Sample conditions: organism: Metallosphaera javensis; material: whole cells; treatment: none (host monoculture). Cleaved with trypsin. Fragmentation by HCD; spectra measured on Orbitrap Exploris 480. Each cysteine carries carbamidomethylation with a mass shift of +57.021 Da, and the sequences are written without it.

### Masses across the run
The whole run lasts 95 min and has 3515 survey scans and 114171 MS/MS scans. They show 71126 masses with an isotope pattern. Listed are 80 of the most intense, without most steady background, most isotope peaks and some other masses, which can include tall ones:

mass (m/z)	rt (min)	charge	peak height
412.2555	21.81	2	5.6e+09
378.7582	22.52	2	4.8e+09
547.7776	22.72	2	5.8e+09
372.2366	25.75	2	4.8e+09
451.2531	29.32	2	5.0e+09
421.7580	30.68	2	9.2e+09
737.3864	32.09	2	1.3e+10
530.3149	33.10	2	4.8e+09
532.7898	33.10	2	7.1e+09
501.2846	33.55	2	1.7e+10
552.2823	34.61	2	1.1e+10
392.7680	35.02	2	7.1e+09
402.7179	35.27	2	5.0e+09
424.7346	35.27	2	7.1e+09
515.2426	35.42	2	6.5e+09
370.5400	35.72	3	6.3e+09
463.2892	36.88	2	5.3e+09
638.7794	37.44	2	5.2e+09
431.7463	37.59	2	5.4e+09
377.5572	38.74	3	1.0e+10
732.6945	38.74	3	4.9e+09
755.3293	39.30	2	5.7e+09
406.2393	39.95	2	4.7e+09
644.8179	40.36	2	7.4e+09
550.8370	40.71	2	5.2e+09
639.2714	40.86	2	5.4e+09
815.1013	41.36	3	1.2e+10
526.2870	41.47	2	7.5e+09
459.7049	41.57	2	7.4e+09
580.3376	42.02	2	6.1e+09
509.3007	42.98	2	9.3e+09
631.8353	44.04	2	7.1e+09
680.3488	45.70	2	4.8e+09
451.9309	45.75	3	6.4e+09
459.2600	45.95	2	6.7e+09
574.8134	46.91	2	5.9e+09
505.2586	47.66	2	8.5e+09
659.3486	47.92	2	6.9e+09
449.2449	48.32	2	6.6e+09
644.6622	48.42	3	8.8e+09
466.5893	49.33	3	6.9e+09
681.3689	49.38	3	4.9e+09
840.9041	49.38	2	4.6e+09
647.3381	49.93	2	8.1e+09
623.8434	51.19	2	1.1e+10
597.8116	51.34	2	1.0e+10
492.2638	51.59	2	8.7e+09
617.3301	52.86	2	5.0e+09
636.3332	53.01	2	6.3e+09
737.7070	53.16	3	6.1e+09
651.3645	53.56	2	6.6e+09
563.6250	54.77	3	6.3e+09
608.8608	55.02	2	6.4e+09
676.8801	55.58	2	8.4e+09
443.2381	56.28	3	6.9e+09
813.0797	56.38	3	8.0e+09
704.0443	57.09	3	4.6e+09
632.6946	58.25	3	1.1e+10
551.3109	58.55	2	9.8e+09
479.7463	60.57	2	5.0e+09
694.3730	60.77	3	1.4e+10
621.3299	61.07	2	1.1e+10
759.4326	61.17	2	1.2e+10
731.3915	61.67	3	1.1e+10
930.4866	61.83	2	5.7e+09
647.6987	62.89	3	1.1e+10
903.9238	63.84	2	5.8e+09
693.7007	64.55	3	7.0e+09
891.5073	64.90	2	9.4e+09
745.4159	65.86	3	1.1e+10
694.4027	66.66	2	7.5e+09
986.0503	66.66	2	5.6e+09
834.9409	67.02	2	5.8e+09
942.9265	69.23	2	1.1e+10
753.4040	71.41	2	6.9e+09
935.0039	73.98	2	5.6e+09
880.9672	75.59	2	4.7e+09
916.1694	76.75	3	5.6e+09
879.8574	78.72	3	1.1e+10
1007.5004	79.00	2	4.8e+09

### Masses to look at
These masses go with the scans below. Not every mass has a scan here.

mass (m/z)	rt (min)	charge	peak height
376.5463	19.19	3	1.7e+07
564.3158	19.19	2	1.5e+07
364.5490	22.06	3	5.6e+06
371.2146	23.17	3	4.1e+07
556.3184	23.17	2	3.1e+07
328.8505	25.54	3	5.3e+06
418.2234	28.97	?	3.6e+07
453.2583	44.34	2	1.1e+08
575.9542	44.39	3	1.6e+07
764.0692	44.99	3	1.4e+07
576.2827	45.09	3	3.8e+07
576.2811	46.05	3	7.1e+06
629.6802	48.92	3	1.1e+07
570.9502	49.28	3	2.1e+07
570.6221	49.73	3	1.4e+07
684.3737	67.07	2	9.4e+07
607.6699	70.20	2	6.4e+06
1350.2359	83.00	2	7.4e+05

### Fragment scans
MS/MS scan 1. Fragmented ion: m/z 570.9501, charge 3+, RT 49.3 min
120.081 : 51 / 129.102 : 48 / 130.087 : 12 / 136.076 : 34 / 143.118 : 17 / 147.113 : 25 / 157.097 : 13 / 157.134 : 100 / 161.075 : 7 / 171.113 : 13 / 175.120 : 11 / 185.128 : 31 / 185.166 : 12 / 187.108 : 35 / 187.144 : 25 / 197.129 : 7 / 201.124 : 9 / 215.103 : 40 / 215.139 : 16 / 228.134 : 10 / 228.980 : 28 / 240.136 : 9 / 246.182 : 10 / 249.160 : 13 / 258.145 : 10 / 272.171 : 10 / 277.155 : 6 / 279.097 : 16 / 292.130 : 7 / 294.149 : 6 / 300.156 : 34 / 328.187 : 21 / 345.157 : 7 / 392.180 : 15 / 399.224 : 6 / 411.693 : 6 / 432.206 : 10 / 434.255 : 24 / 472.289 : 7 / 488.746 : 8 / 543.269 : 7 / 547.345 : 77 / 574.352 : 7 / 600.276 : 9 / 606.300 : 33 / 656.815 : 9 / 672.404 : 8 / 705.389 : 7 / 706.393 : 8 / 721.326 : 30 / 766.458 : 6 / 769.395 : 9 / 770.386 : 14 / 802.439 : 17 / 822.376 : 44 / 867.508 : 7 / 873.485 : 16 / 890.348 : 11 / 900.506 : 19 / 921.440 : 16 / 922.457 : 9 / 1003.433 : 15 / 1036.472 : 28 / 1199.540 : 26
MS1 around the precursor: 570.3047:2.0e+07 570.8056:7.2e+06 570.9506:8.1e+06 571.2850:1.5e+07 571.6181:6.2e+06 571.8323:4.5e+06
ID: ALDVIYDVTN(+0.98)GDMRK (99%)
Peaks accounted for: y1-18 129.102, y1-17 130.087, immonium Y 136.076, y1 147.113, a2 157.134, b2 185.128, b3 300.156, internal LDV 328.187, internal IYD 392.180, b4 399.224, y7(2+) 411.693, y3 434.255, y10(2+) 600.276, y5 606.300, y11(2+) 656.815, y6 721.326, y7 822.376, y8 921.440, y9 1036.472, y10 1199.540

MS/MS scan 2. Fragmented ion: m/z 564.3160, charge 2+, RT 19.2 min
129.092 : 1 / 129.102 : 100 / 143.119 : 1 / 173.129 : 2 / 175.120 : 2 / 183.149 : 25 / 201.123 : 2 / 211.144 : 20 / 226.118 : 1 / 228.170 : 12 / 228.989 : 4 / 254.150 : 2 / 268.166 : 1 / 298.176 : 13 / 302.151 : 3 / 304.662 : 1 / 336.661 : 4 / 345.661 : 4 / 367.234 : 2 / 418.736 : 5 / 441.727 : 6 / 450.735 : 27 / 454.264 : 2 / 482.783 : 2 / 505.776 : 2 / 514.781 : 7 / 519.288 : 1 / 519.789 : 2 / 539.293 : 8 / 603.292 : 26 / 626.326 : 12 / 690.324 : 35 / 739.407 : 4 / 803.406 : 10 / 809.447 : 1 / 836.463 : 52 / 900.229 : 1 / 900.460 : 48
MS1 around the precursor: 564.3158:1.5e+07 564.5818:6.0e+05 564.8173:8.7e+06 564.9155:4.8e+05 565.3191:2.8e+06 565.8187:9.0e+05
ID: VKPLSPSPM(+15.99)R (99%)
Peaks accounted for: internal LS-28 173.129, y1 175.120, internal LS 201.123, b2-17 211.144, b2 228.170, internal PLS 298.176, y5(2+) 302.151, y6-18(2+) 336.661, y6(2+) 345.661, y8-64(2+) 418.736, y8-18(2+) 441.727, y8(2+) 450.735, y9-64(2+) 482.783, y9-18(2+) 505.776, y9(2+) 514.781, y5-64 539.293, y5 603.292, y6-64 626.326, y6 690.324, y7-64 739.407, y7 803.406, y8-64 836.463, y8 900.460

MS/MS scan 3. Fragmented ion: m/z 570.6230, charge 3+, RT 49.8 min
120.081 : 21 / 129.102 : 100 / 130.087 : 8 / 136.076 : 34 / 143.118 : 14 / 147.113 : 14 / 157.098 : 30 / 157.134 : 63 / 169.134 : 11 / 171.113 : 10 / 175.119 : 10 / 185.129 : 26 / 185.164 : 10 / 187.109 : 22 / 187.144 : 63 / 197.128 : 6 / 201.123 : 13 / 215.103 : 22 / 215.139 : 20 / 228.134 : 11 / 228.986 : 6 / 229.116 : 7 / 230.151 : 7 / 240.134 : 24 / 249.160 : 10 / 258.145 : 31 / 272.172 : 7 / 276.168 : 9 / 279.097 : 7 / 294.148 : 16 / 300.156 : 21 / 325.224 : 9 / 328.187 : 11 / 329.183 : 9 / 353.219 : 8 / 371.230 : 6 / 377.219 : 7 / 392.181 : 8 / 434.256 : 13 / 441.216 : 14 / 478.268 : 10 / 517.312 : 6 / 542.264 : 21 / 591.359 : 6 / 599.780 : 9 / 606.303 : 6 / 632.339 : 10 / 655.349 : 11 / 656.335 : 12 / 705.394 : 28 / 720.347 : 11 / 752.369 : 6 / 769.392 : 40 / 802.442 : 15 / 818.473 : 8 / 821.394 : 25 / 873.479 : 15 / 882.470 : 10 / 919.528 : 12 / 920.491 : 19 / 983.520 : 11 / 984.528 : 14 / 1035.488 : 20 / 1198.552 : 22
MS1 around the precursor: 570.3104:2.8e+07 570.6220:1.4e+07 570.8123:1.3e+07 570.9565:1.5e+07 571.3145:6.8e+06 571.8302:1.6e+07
Relative to scan 1, the neutral mass is about 0.98 Da lighter. Recurring here: scan 1's b2, b3, y1, y3 and y5. Moved by the same mass, divided by the ion's charge: that scan's y6 to 720.347, y7 to 821.394, y9 to 1035.488, y10 to 1198.552, y10(2+) to 599.780.
ID: ALDVIYDVTNGDMRK (99%)
Peaks accounted for: y1-18 129.102, y1-17 130.087, immonium Y 136.076, y1 147.113, a2 157.134, b2 185.129, b3 300.156, internal LDV 328.187, internal IYD 392.181, y3 434.256, y10(2+) 599.780, y5 606.303, y6 720.347, y7 821.394, y9 1035.488, y10 1198.552

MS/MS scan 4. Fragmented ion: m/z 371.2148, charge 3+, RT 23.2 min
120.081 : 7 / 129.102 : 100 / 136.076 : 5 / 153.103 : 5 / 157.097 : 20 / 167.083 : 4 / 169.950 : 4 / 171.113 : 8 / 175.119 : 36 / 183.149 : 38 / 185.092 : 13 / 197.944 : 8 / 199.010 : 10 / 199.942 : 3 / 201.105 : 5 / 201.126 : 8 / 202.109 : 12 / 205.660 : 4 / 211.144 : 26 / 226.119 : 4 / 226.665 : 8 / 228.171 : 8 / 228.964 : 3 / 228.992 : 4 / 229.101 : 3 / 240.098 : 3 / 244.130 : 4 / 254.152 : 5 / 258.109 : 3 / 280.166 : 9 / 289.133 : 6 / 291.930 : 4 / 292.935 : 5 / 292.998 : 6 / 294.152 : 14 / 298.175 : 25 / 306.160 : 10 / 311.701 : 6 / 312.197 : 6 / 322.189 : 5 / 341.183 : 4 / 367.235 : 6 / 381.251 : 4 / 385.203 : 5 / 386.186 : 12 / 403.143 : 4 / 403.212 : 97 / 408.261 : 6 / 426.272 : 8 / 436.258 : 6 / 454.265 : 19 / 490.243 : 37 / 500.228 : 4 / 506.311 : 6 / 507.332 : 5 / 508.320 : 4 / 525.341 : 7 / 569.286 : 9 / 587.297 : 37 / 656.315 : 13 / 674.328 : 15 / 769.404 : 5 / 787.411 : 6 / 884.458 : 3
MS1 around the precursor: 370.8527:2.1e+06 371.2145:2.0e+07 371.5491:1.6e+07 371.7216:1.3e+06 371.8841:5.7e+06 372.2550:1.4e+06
Compared with scan 2, the neutral mass is about 15.99 Da lighter. Shared peaks include scan 2's b2 and y1. Shifted by that mass, divided by the ion's charge: that scan's y5 to 587.297, y5(2+) to 294.152, y6 to 674.328, y7 to 787.411, y8 to 884.458.
ID: VKPLSPSPMR (98%)
Peaks accounted for: internal SP-28 157.097, internal SP-18 167.083, y1 175.119, internal SP 185.092, internal PM-28 201.105, internal LS 201.126, y3(2+) 202.109, b2-17 211.144, b2 228.171, internal PM 229.101, internal PLS-18 280.166, y2-17 289.133, y5(2+) 294.152, internal PLS 298.175, y2 306.160, b6(2+) 311.701, y7-18(2+) 385.203, y3-17 386.186, y3 403.212, internal KPLS 426.272, y4 490.243, b5-18 507.332, b5-17 508.320, b5 525.341, y5-18 569.286, y5 587.297, y6-18 656.315, y6 674.328, y7-18 769.404, y7 787.411, y8 884.458

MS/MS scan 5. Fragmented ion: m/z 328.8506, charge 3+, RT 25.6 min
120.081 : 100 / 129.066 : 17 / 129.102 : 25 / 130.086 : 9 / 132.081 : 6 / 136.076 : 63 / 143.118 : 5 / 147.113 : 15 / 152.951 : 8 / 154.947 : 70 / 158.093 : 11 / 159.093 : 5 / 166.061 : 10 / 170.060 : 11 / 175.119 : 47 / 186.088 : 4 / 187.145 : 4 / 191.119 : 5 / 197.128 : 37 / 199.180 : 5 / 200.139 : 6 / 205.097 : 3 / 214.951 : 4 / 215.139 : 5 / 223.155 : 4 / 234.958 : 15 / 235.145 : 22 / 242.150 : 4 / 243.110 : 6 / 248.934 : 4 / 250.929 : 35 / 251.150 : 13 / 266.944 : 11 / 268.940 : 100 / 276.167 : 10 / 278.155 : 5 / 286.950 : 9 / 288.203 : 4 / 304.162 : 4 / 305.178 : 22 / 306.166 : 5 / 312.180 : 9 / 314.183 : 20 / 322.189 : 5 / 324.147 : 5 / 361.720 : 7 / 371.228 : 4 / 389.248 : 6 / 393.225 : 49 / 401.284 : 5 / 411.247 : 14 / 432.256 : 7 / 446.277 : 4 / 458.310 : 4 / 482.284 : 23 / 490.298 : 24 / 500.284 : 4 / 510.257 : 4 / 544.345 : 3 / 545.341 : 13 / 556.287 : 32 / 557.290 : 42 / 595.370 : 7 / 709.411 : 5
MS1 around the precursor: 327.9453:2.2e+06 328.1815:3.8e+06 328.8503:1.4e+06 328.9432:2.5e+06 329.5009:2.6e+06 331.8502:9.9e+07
ID: FGANLAVHR (99%)
Peaks accounted for: immonium F 120.081, y1-17 158.093, y1 175.119, b2 205.097, internal GAN 243.110, y2 312.180, y3 411.247, y4 482.284, b6-18 556.287, y5 595.370, y6 709.411

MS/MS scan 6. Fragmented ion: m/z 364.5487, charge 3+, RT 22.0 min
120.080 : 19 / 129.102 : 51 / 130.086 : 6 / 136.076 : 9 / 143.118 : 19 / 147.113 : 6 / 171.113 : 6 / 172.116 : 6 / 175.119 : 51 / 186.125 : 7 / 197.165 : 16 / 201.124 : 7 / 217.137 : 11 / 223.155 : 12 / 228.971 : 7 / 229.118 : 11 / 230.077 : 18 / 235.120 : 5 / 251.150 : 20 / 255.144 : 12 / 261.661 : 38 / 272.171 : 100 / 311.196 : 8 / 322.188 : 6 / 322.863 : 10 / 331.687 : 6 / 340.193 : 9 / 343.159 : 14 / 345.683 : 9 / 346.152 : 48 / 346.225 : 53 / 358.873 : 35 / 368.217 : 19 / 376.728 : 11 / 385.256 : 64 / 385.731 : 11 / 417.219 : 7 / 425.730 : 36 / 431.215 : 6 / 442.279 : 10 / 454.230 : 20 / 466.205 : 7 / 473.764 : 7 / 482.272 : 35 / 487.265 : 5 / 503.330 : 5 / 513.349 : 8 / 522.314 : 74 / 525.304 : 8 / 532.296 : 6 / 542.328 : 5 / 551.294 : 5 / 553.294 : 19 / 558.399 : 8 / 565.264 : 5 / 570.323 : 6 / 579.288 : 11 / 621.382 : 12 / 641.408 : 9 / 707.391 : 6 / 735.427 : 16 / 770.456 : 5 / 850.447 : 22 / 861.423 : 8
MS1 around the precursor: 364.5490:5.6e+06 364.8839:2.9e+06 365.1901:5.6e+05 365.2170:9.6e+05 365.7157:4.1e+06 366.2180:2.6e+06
ID: KIDNVHIPR (99%)
Peaks accounted for: y1 175.119, internal ID-28 201.124, internal HI-28 223.155, internal ID 229.118, internal DN 230.077, internal HI 251.150, y2-17 255.144, y4(2+) 261.661, y2 272.171, y5(2+) 311.196, internal IDN 343.159, b6-17(2+) 345.683, parent-17(3+) 358.873, y6(2+) 368.217, y3 385.256, y7-17(2+) 417.219, y7(2+) 425.730, b4-17 454.230, internal DNVH 466.205, y8-17(2+) 473.764, y8(2+) 482.272, y4 522.314, a5 542.328, b5-17 553.294, b5 570.323, y5 621.382, y6 735.427, y7 850.447

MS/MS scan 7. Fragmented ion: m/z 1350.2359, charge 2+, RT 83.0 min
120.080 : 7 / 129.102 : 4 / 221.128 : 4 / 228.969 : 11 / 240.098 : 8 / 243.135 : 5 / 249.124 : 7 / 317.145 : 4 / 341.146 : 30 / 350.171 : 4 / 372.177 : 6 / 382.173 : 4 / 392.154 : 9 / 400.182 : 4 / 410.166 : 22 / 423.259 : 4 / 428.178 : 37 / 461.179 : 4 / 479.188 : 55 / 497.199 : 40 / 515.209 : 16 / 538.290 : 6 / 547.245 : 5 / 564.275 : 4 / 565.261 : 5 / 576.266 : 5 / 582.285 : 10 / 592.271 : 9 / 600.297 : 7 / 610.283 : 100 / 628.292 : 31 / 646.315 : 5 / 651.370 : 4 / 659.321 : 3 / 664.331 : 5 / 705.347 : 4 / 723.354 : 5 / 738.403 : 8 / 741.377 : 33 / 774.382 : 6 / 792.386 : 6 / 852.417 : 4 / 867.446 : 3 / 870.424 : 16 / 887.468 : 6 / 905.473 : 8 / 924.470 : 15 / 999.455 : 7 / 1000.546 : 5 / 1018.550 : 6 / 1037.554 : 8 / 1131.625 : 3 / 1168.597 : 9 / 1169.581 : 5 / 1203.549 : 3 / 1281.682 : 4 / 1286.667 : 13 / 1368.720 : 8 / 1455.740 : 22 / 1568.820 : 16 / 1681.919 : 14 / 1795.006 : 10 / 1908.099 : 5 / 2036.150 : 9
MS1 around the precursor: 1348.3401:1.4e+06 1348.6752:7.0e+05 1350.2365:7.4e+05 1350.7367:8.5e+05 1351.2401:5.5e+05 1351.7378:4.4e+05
ID: no confident match

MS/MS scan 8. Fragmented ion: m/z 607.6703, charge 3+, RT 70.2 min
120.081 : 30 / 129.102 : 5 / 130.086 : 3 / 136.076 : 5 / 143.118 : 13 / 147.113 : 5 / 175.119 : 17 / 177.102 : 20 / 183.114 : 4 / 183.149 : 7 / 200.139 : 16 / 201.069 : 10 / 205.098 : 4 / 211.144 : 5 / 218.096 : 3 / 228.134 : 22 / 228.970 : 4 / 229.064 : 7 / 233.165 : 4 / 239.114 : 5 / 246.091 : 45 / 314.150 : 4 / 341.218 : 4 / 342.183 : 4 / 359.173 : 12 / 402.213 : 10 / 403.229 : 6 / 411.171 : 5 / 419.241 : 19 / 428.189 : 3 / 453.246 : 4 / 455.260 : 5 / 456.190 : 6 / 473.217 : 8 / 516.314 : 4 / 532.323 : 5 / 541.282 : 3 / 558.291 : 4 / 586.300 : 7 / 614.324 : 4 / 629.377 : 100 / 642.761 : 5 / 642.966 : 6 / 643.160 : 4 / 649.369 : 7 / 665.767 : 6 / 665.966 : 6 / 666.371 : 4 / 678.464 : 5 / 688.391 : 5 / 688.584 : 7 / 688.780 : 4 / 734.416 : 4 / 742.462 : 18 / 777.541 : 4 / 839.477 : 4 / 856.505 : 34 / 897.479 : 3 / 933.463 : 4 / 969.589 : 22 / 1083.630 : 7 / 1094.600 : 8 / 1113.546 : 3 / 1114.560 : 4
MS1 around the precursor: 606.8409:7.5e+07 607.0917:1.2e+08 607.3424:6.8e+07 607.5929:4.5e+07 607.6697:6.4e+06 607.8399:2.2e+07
ID: unassigned

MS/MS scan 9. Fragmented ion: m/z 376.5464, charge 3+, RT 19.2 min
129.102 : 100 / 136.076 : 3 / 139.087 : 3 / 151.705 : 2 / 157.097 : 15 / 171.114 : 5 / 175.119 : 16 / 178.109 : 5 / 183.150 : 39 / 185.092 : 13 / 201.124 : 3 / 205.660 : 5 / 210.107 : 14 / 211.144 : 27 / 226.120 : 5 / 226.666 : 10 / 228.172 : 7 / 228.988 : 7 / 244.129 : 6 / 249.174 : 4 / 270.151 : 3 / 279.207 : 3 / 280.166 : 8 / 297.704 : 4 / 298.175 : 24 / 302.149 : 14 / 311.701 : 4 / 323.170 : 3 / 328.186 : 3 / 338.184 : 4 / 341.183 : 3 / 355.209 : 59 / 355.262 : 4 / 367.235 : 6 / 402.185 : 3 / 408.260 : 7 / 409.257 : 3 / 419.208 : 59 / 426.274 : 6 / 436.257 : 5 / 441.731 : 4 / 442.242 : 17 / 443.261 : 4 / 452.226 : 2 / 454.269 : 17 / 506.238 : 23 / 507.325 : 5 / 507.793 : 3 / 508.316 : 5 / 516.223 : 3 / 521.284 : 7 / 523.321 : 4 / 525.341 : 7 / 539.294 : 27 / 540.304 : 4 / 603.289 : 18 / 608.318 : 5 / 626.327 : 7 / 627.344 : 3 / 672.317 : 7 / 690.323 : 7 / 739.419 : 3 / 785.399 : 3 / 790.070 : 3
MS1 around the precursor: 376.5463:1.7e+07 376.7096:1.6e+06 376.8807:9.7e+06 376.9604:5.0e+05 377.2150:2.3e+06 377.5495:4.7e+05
The same neutral mass as scan 2, in a different charge state and at about the same time. Recurring here: scan 2's b2, y1, y5, y5(2+) and y6.
ID: VKPLSPSPM(+15.99)R (98%)
Peaks accounted for: internal SP-28 157.097, y1 175.119, y3-64(2+) 178.109, internal SP 185.092, internal LS 201.124, y3(2+) 210.107, b2-17 211.144, b2 228.172, y5-64(2+) 270.151, internal PLS-18 280.166, internal PLS 298.175, y5(2+) 302.149, b6(2+) 311.701, y3-64 355.209, y3-17 402.185, y3 419.208, internal KPLS 426.274, y8-18(2+) 441.731, y4-64 442.242, y4 506.238, b5-18 507.325, b5-17 508.316, b5 525.341, y5-64 539.294, y5 603.289, y6-64 626.327, y6-18 672.317, y6 690.323, y7-18 785.399

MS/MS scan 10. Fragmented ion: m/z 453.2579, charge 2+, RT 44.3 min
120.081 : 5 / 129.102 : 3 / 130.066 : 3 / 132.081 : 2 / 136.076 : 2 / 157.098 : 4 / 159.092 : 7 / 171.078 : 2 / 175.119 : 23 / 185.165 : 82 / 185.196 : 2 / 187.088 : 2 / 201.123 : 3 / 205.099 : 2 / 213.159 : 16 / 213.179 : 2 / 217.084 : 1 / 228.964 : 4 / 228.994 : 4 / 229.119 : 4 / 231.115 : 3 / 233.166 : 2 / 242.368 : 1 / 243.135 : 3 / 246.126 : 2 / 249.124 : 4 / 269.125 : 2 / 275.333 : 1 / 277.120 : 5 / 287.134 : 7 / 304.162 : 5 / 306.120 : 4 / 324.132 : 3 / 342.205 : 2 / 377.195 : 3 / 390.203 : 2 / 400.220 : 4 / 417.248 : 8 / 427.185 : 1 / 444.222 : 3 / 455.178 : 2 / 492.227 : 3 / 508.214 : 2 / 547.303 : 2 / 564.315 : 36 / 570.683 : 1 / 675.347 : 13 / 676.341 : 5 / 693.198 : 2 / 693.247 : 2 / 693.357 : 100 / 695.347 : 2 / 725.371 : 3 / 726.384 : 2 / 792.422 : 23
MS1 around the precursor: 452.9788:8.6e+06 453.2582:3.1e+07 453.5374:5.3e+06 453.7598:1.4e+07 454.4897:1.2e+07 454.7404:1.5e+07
ID: LVEFLER (99%)
Peaks accounted for: immonium F 120.081, y1 175.119, a2 185.165, internal VE-28 201.123, b2 213.159, internal VE 229.119, internal LE 243.135, internal EF-28 249.124, internal EF 277.120, y2-17 287.134, y2 304.162, b3 342.205, internal EFL 390.203, y3-17 400.220, y3 417.248, y4 564.315, y5-18 675.347, y5 693.357, y6 792.422

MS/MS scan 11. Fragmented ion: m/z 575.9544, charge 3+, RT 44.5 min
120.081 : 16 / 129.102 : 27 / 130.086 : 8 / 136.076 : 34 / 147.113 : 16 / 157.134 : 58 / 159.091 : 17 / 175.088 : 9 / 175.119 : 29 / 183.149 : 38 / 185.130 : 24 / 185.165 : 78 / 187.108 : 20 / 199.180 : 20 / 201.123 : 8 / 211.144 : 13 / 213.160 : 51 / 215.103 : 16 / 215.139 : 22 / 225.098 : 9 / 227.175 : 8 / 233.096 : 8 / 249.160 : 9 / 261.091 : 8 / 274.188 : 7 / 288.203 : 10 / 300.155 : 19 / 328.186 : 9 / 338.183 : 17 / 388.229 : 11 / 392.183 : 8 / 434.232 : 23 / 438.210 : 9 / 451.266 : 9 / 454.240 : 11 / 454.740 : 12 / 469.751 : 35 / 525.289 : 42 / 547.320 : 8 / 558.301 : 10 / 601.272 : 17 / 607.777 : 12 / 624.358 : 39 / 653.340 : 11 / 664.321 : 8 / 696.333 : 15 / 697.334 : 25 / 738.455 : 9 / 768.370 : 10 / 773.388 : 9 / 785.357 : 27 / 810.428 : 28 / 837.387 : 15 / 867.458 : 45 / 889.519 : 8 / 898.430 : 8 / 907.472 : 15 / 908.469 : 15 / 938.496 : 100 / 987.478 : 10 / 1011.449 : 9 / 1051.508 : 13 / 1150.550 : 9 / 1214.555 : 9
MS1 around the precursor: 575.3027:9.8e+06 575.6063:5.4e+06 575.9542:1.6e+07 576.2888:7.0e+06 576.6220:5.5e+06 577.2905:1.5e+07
Relative to scan 3, the neutral mass is about 15.99 Da heavier. Shared peaks include scan 3's b2, b3 and y1. Shifted by that mass, divided by the ion's charge: scan 3's y7 to 837.387, y10 to 1214.555, y10(2+) to 607.777.
ID: ALDVIYDVTNGDM(+15.99)RK (90%)
Peaks accounted for: y1-18 129.102, y1-17 130.086, immonium Y 136.076, y1 147.113, a2 157.134, b2 185.130, b3 300.155, y5-64 558.301, y10(2+) 607.777, y11(2+) 664.321, y7-64 773.388, y7 837.387, y10-64 1150.550, y10 1214.555

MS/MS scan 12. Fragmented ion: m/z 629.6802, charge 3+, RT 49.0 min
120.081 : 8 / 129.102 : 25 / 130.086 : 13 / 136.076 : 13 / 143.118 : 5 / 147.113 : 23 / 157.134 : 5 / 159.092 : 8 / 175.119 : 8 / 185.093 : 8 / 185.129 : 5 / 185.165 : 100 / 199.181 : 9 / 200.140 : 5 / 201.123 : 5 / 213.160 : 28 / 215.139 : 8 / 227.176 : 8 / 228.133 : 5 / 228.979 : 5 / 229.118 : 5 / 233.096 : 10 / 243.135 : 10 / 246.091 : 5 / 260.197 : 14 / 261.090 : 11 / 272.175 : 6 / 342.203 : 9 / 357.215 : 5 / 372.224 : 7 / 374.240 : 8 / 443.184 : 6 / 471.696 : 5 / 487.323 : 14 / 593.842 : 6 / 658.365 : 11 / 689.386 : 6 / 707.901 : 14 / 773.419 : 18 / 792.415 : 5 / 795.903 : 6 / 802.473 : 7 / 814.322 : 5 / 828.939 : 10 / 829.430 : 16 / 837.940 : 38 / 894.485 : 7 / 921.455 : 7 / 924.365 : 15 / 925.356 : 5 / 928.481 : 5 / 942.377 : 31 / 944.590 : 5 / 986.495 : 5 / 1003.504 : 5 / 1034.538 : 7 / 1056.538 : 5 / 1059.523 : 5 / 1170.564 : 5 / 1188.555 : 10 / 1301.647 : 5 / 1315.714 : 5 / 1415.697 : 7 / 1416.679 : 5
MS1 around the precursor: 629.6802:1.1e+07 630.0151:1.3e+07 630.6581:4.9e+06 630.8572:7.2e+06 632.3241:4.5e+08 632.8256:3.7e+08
ID: VIEMVENQK(+14.02)LSDLNLK (90%)
Peaks accounted for: y1-18 129.102, y1-17 130.086, y1 147.113, a2 185.165, internal LN-28 200.140, internal LS 201.123, b2 213.160, internal IE-28 215.139, internal LN 228.133, internal VE 229.118, internal EM-28 233.096, internal IE 243.135, y2 260.197, internal EM 261.090, b3 342.203, y3-17 357.215, y3 374.240, y4 487.323, y10(2+) 593.842, y11(2+) 658.365, y6 689.386, y12(2+) 707.901, y13(2+) 773.419, y7 802.473, y14-18(2+) 828.939, y14-17(2+) 829.430, y14(2+) 837.940, y15(2+) 894.485, y11 1315.714

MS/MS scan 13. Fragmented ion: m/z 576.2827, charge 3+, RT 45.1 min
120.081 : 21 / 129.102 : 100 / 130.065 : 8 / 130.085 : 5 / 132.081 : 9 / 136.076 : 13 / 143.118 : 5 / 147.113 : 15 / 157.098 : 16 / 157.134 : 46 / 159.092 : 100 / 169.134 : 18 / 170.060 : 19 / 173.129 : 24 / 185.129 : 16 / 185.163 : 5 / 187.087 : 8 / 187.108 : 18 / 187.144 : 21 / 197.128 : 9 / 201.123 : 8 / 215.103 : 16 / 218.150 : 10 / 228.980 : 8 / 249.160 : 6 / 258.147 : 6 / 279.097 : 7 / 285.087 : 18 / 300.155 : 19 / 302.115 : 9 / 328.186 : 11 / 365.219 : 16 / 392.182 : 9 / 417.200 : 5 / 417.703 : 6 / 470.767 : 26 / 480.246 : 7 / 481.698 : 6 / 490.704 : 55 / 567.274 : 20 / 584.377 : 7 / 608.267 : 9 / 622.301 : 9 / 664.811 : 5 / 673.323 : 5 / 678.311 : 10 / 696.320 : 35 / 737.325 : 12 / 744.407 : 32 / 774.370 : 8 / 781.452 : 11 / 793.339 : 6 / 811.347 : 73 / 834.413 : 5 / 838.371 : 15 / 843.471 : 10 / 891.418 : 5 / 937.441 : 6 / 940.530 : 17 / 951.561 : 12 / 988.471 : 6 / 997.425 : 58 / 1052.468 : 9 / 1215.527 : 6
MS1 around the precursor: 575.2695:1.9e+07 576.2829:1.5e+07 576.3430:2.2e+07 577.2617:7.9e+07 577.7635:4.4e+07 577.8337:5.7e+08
Against scan 11, the neutral mass is about 0.98 Da heavier. The peaks in common include scan 11's b2, b3 and y1. Moved by the same mass, divided by the ion's charge: scan 11's y7 to 838.371, y10 to 1215.527, y10(2+) to 608.267, y11(2+) to 664.811.
ID: ALDVIYDVTN(+0.98)GDM(+15.99)RK (98%)
Peaks accounted for: y1-18 129.102, y1-17 130.085, immonium Y 136.076, y1 147.113, a2 157.134, b2 185.129, b3 300.155, y10(2+) 608.267, y5 622.301, y11(2+) 664.811, y6-64 673.323, y6 737.325, y7-64 774.370, y7 838.371, y8 937.441, y9-64 988.471, y9 1052.468, y10 1215.527

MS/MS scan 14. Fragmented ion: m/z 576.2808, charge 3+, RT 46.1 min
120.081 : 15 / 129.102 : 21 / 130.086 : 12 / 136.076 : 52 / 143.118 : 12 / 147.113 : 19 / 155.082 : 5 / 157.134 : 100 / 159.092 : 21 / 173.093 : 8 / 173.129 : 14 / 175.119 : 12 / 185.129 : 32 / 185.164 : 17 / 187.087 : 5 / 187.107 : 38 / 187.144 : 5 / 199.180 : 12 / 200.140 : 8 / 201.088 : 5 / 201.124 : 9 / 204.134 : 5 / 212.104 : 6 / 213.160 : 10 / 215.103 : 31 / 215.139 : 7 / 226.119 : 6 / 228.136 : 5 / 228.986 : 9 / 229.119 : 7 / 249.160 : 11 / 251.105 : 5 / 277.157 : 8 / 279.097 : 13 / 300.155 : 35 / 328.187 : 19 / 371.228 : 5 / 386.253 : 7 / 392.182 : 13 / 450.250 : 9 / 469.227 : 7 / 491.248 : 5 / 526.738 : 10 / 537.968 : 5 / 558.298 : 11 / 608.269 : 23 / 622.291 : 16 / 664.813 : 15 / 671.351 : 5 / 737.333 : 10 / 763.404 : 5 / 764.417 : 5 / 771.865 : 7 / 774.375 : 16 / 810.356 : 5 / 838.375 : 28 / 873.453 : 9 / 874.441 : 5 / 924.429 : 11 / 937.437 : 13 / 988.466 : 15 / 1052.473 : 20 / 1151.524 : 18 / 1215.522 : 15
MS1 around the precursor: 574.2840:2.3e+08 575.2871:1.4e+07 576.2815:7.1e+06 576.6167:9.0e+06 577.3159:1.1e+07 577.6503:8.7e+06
Same precursor as scan 13. The peaks in common include scan 13's y5, y6, y7, y8, y9, y10, y10(2+) and y11(2+).
ID: ALDVIYDVTN(+0.98)GDM(+15.99)RK (99%)
Peaks accounted for: y1-18 129.102, y1-17 130.086, immonium Y 136.076, y1 147.113, a2 157.134, internal VT-28 173.129, b2 185.129, internal VI-28 185.164, internal DV-28 187.107, internal VT 201.124, internal VI 213.160, internal DV 215.103, internal LD 229.119, internal IY-28 249.160, internal YD-28 251.105, internal IY 277.157, internal YD 279.097, b3 300.155, internal LDV 328.187, y3-64 386.253, internal IYD 392.182, y3 450.250, y8(2+) 469.227, internal DVIY 491.248, y9(2+) 526.738, y5-64 558.298, y10(2+) 608.269, y5 622.291, y11(2+) 664.813, y6 737.333, y13(2+) 771.865, y7-64 774.375, y7 838.375, y8 937.437, y9-64 988.466, y9 1052.473, y10 1215.522

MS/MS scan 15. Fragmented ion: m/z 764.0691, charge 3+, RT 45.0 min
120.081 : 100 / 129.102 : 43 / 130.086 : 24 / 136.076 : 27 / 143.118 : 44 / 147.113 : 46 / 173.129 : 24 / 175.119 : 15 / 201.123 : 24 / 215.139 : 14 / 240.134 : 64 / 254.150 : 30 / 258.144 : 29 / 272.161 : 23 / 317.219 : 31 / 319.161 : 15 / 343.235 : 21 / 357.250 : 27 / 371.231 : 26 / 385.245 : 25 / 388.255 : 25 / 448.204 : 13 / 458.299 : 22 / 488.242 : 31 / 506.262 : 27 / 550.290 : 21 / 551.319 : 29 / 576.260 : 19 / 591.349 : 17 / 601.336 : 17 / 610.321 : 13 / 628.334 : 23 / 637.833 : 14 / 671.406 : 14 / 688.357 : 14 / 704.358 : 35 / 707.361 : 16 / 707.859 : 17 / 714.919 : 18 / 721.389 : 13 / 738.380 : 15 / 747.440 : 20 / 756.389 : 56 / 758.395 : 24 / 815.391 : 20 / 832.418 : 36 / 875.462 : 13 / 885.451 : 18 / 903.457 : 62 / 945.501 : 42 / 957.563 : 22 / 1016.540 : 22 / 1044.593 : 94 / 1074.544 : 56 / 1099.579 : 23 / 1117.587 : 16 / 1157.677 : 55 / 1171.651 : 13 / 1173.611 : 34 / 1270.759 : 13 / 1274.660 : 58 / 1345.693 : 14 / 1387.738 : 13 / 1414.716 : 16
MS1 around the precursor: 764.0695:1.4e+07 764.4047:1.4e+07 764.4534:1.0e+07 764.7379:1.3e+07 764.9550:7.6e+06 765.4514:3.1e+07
ID: EK(+14.02)LGADQFITVEIQKQEGDK (40%); or EKLGAD(+14.02)QFITVEIQKQEGDK (35%); or E(+14.02)KLGADQFITVEIQKQEGDK (10%)
Peaks accounted for, assuming the first: immonium F 120.081, y1-18 129.102, y1-17 130.086, y1 147.113, internal TV-28 173.129, internal TV 201.123, internal IT 215.139, b2-18 254.150, b2 272.161, y3 319.161, a3 357.250, b3 385.245, y4 448.204, b10-18(2+) 550.290, y5 576.260, b6-18 610.321, b6 628.334, y11(2+) 637.833, y6 704.358, b13-17(2+) 721.389, b7-18 738.380, b7 756.389, parent-17(3+) 758.395, y7-17 815.391, y7 832.418, a8 875.462, b8-18 885.451, b8 903.457, y8 945.501, b9 1016.540, y9 1074.544, b10-18 1099.579, b10 1117.587, y10 1173.611, y11 1274.660, b12 1345.693, y12 1387.738

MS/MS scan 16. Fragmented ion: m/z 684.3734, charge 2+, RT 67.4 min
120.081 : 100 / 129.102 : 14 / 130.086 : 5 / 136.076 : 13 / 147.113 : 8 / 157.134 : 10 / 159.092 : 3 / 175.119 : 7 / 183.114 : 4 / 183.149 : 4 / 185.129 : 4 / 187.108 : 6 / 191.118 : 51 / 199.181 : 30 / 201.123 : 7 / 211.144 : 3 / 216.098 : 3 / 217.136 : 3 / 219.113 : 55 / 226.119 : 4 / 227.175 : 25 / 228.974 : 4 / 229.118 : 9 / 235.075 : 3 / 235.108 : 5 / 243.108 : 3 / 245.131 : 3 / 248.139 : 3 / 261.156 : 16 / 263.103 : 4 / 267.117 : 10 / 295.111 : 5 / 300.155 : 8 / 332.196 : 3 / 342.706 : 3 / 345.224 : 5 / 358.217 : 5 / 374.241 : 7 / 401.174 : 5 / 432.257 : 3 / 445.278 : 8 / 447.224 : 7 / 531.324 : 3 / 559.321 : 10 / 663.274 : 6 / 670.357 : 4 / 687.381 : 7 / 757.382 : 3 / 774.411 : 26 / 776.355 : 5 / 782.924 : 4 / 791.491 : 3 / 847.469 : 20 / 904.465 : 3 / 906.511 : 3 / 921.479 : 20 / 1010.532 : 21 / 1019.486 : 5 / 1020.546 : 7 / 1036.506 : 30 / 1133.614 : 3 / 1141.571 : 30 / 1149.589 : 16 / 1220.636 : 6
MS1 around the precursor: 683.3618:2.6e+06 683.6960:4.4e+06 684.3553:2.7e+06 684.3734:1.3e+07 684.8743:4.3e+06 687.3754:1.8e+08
ID: LIMYYPLEIGR (99%)
Peaks accounted for: immonium Y 136.076, y1 175.119, a2 199.181, b2 227.175, internal EIG 300.155, y6(2+) 342.706, y3 345.224, b3 358.217, y7 847.469, y8 1010.532, y9 1141.571

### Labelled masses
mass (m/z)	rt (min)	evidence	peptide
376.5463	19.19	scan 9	VKPLSPSPM(+15.99)R
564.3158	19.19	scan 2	VKPLSPSPM(+15.99)R
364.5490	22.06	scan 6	KIDNVHIPR
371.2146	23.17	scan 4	VKPLSPSPMR
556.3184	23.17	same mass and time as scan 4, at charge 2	VKPLSPSPMR
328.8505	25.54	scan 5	FGANLAVHR
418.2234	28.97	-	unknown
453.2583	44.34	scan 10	LVEFLER
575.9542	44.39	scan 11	ALDVIYDVTNGDM(+15.99)RK
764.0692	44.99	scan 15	EK(+14.02)LGADQFITVEIQKQEGDK (site uncertain)
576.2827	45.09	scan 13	ALDVIYDVTN(+0.98)GDM(+15.99)RK
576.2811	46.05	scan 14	ALDVIYDVTN(+0.98)GDM(+15.99)RK
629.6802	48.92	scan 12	VIEMVENQK(+14.02)LSDLNLK
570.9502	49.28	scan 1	ALDVIYDVTN(+0.98)GDMRK
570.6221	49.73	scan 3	ALDVIYDVTNGDMRK
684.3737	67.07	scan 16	LIMYYPLEIGR
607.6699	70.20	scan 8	unknown
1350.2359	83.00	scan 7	unknown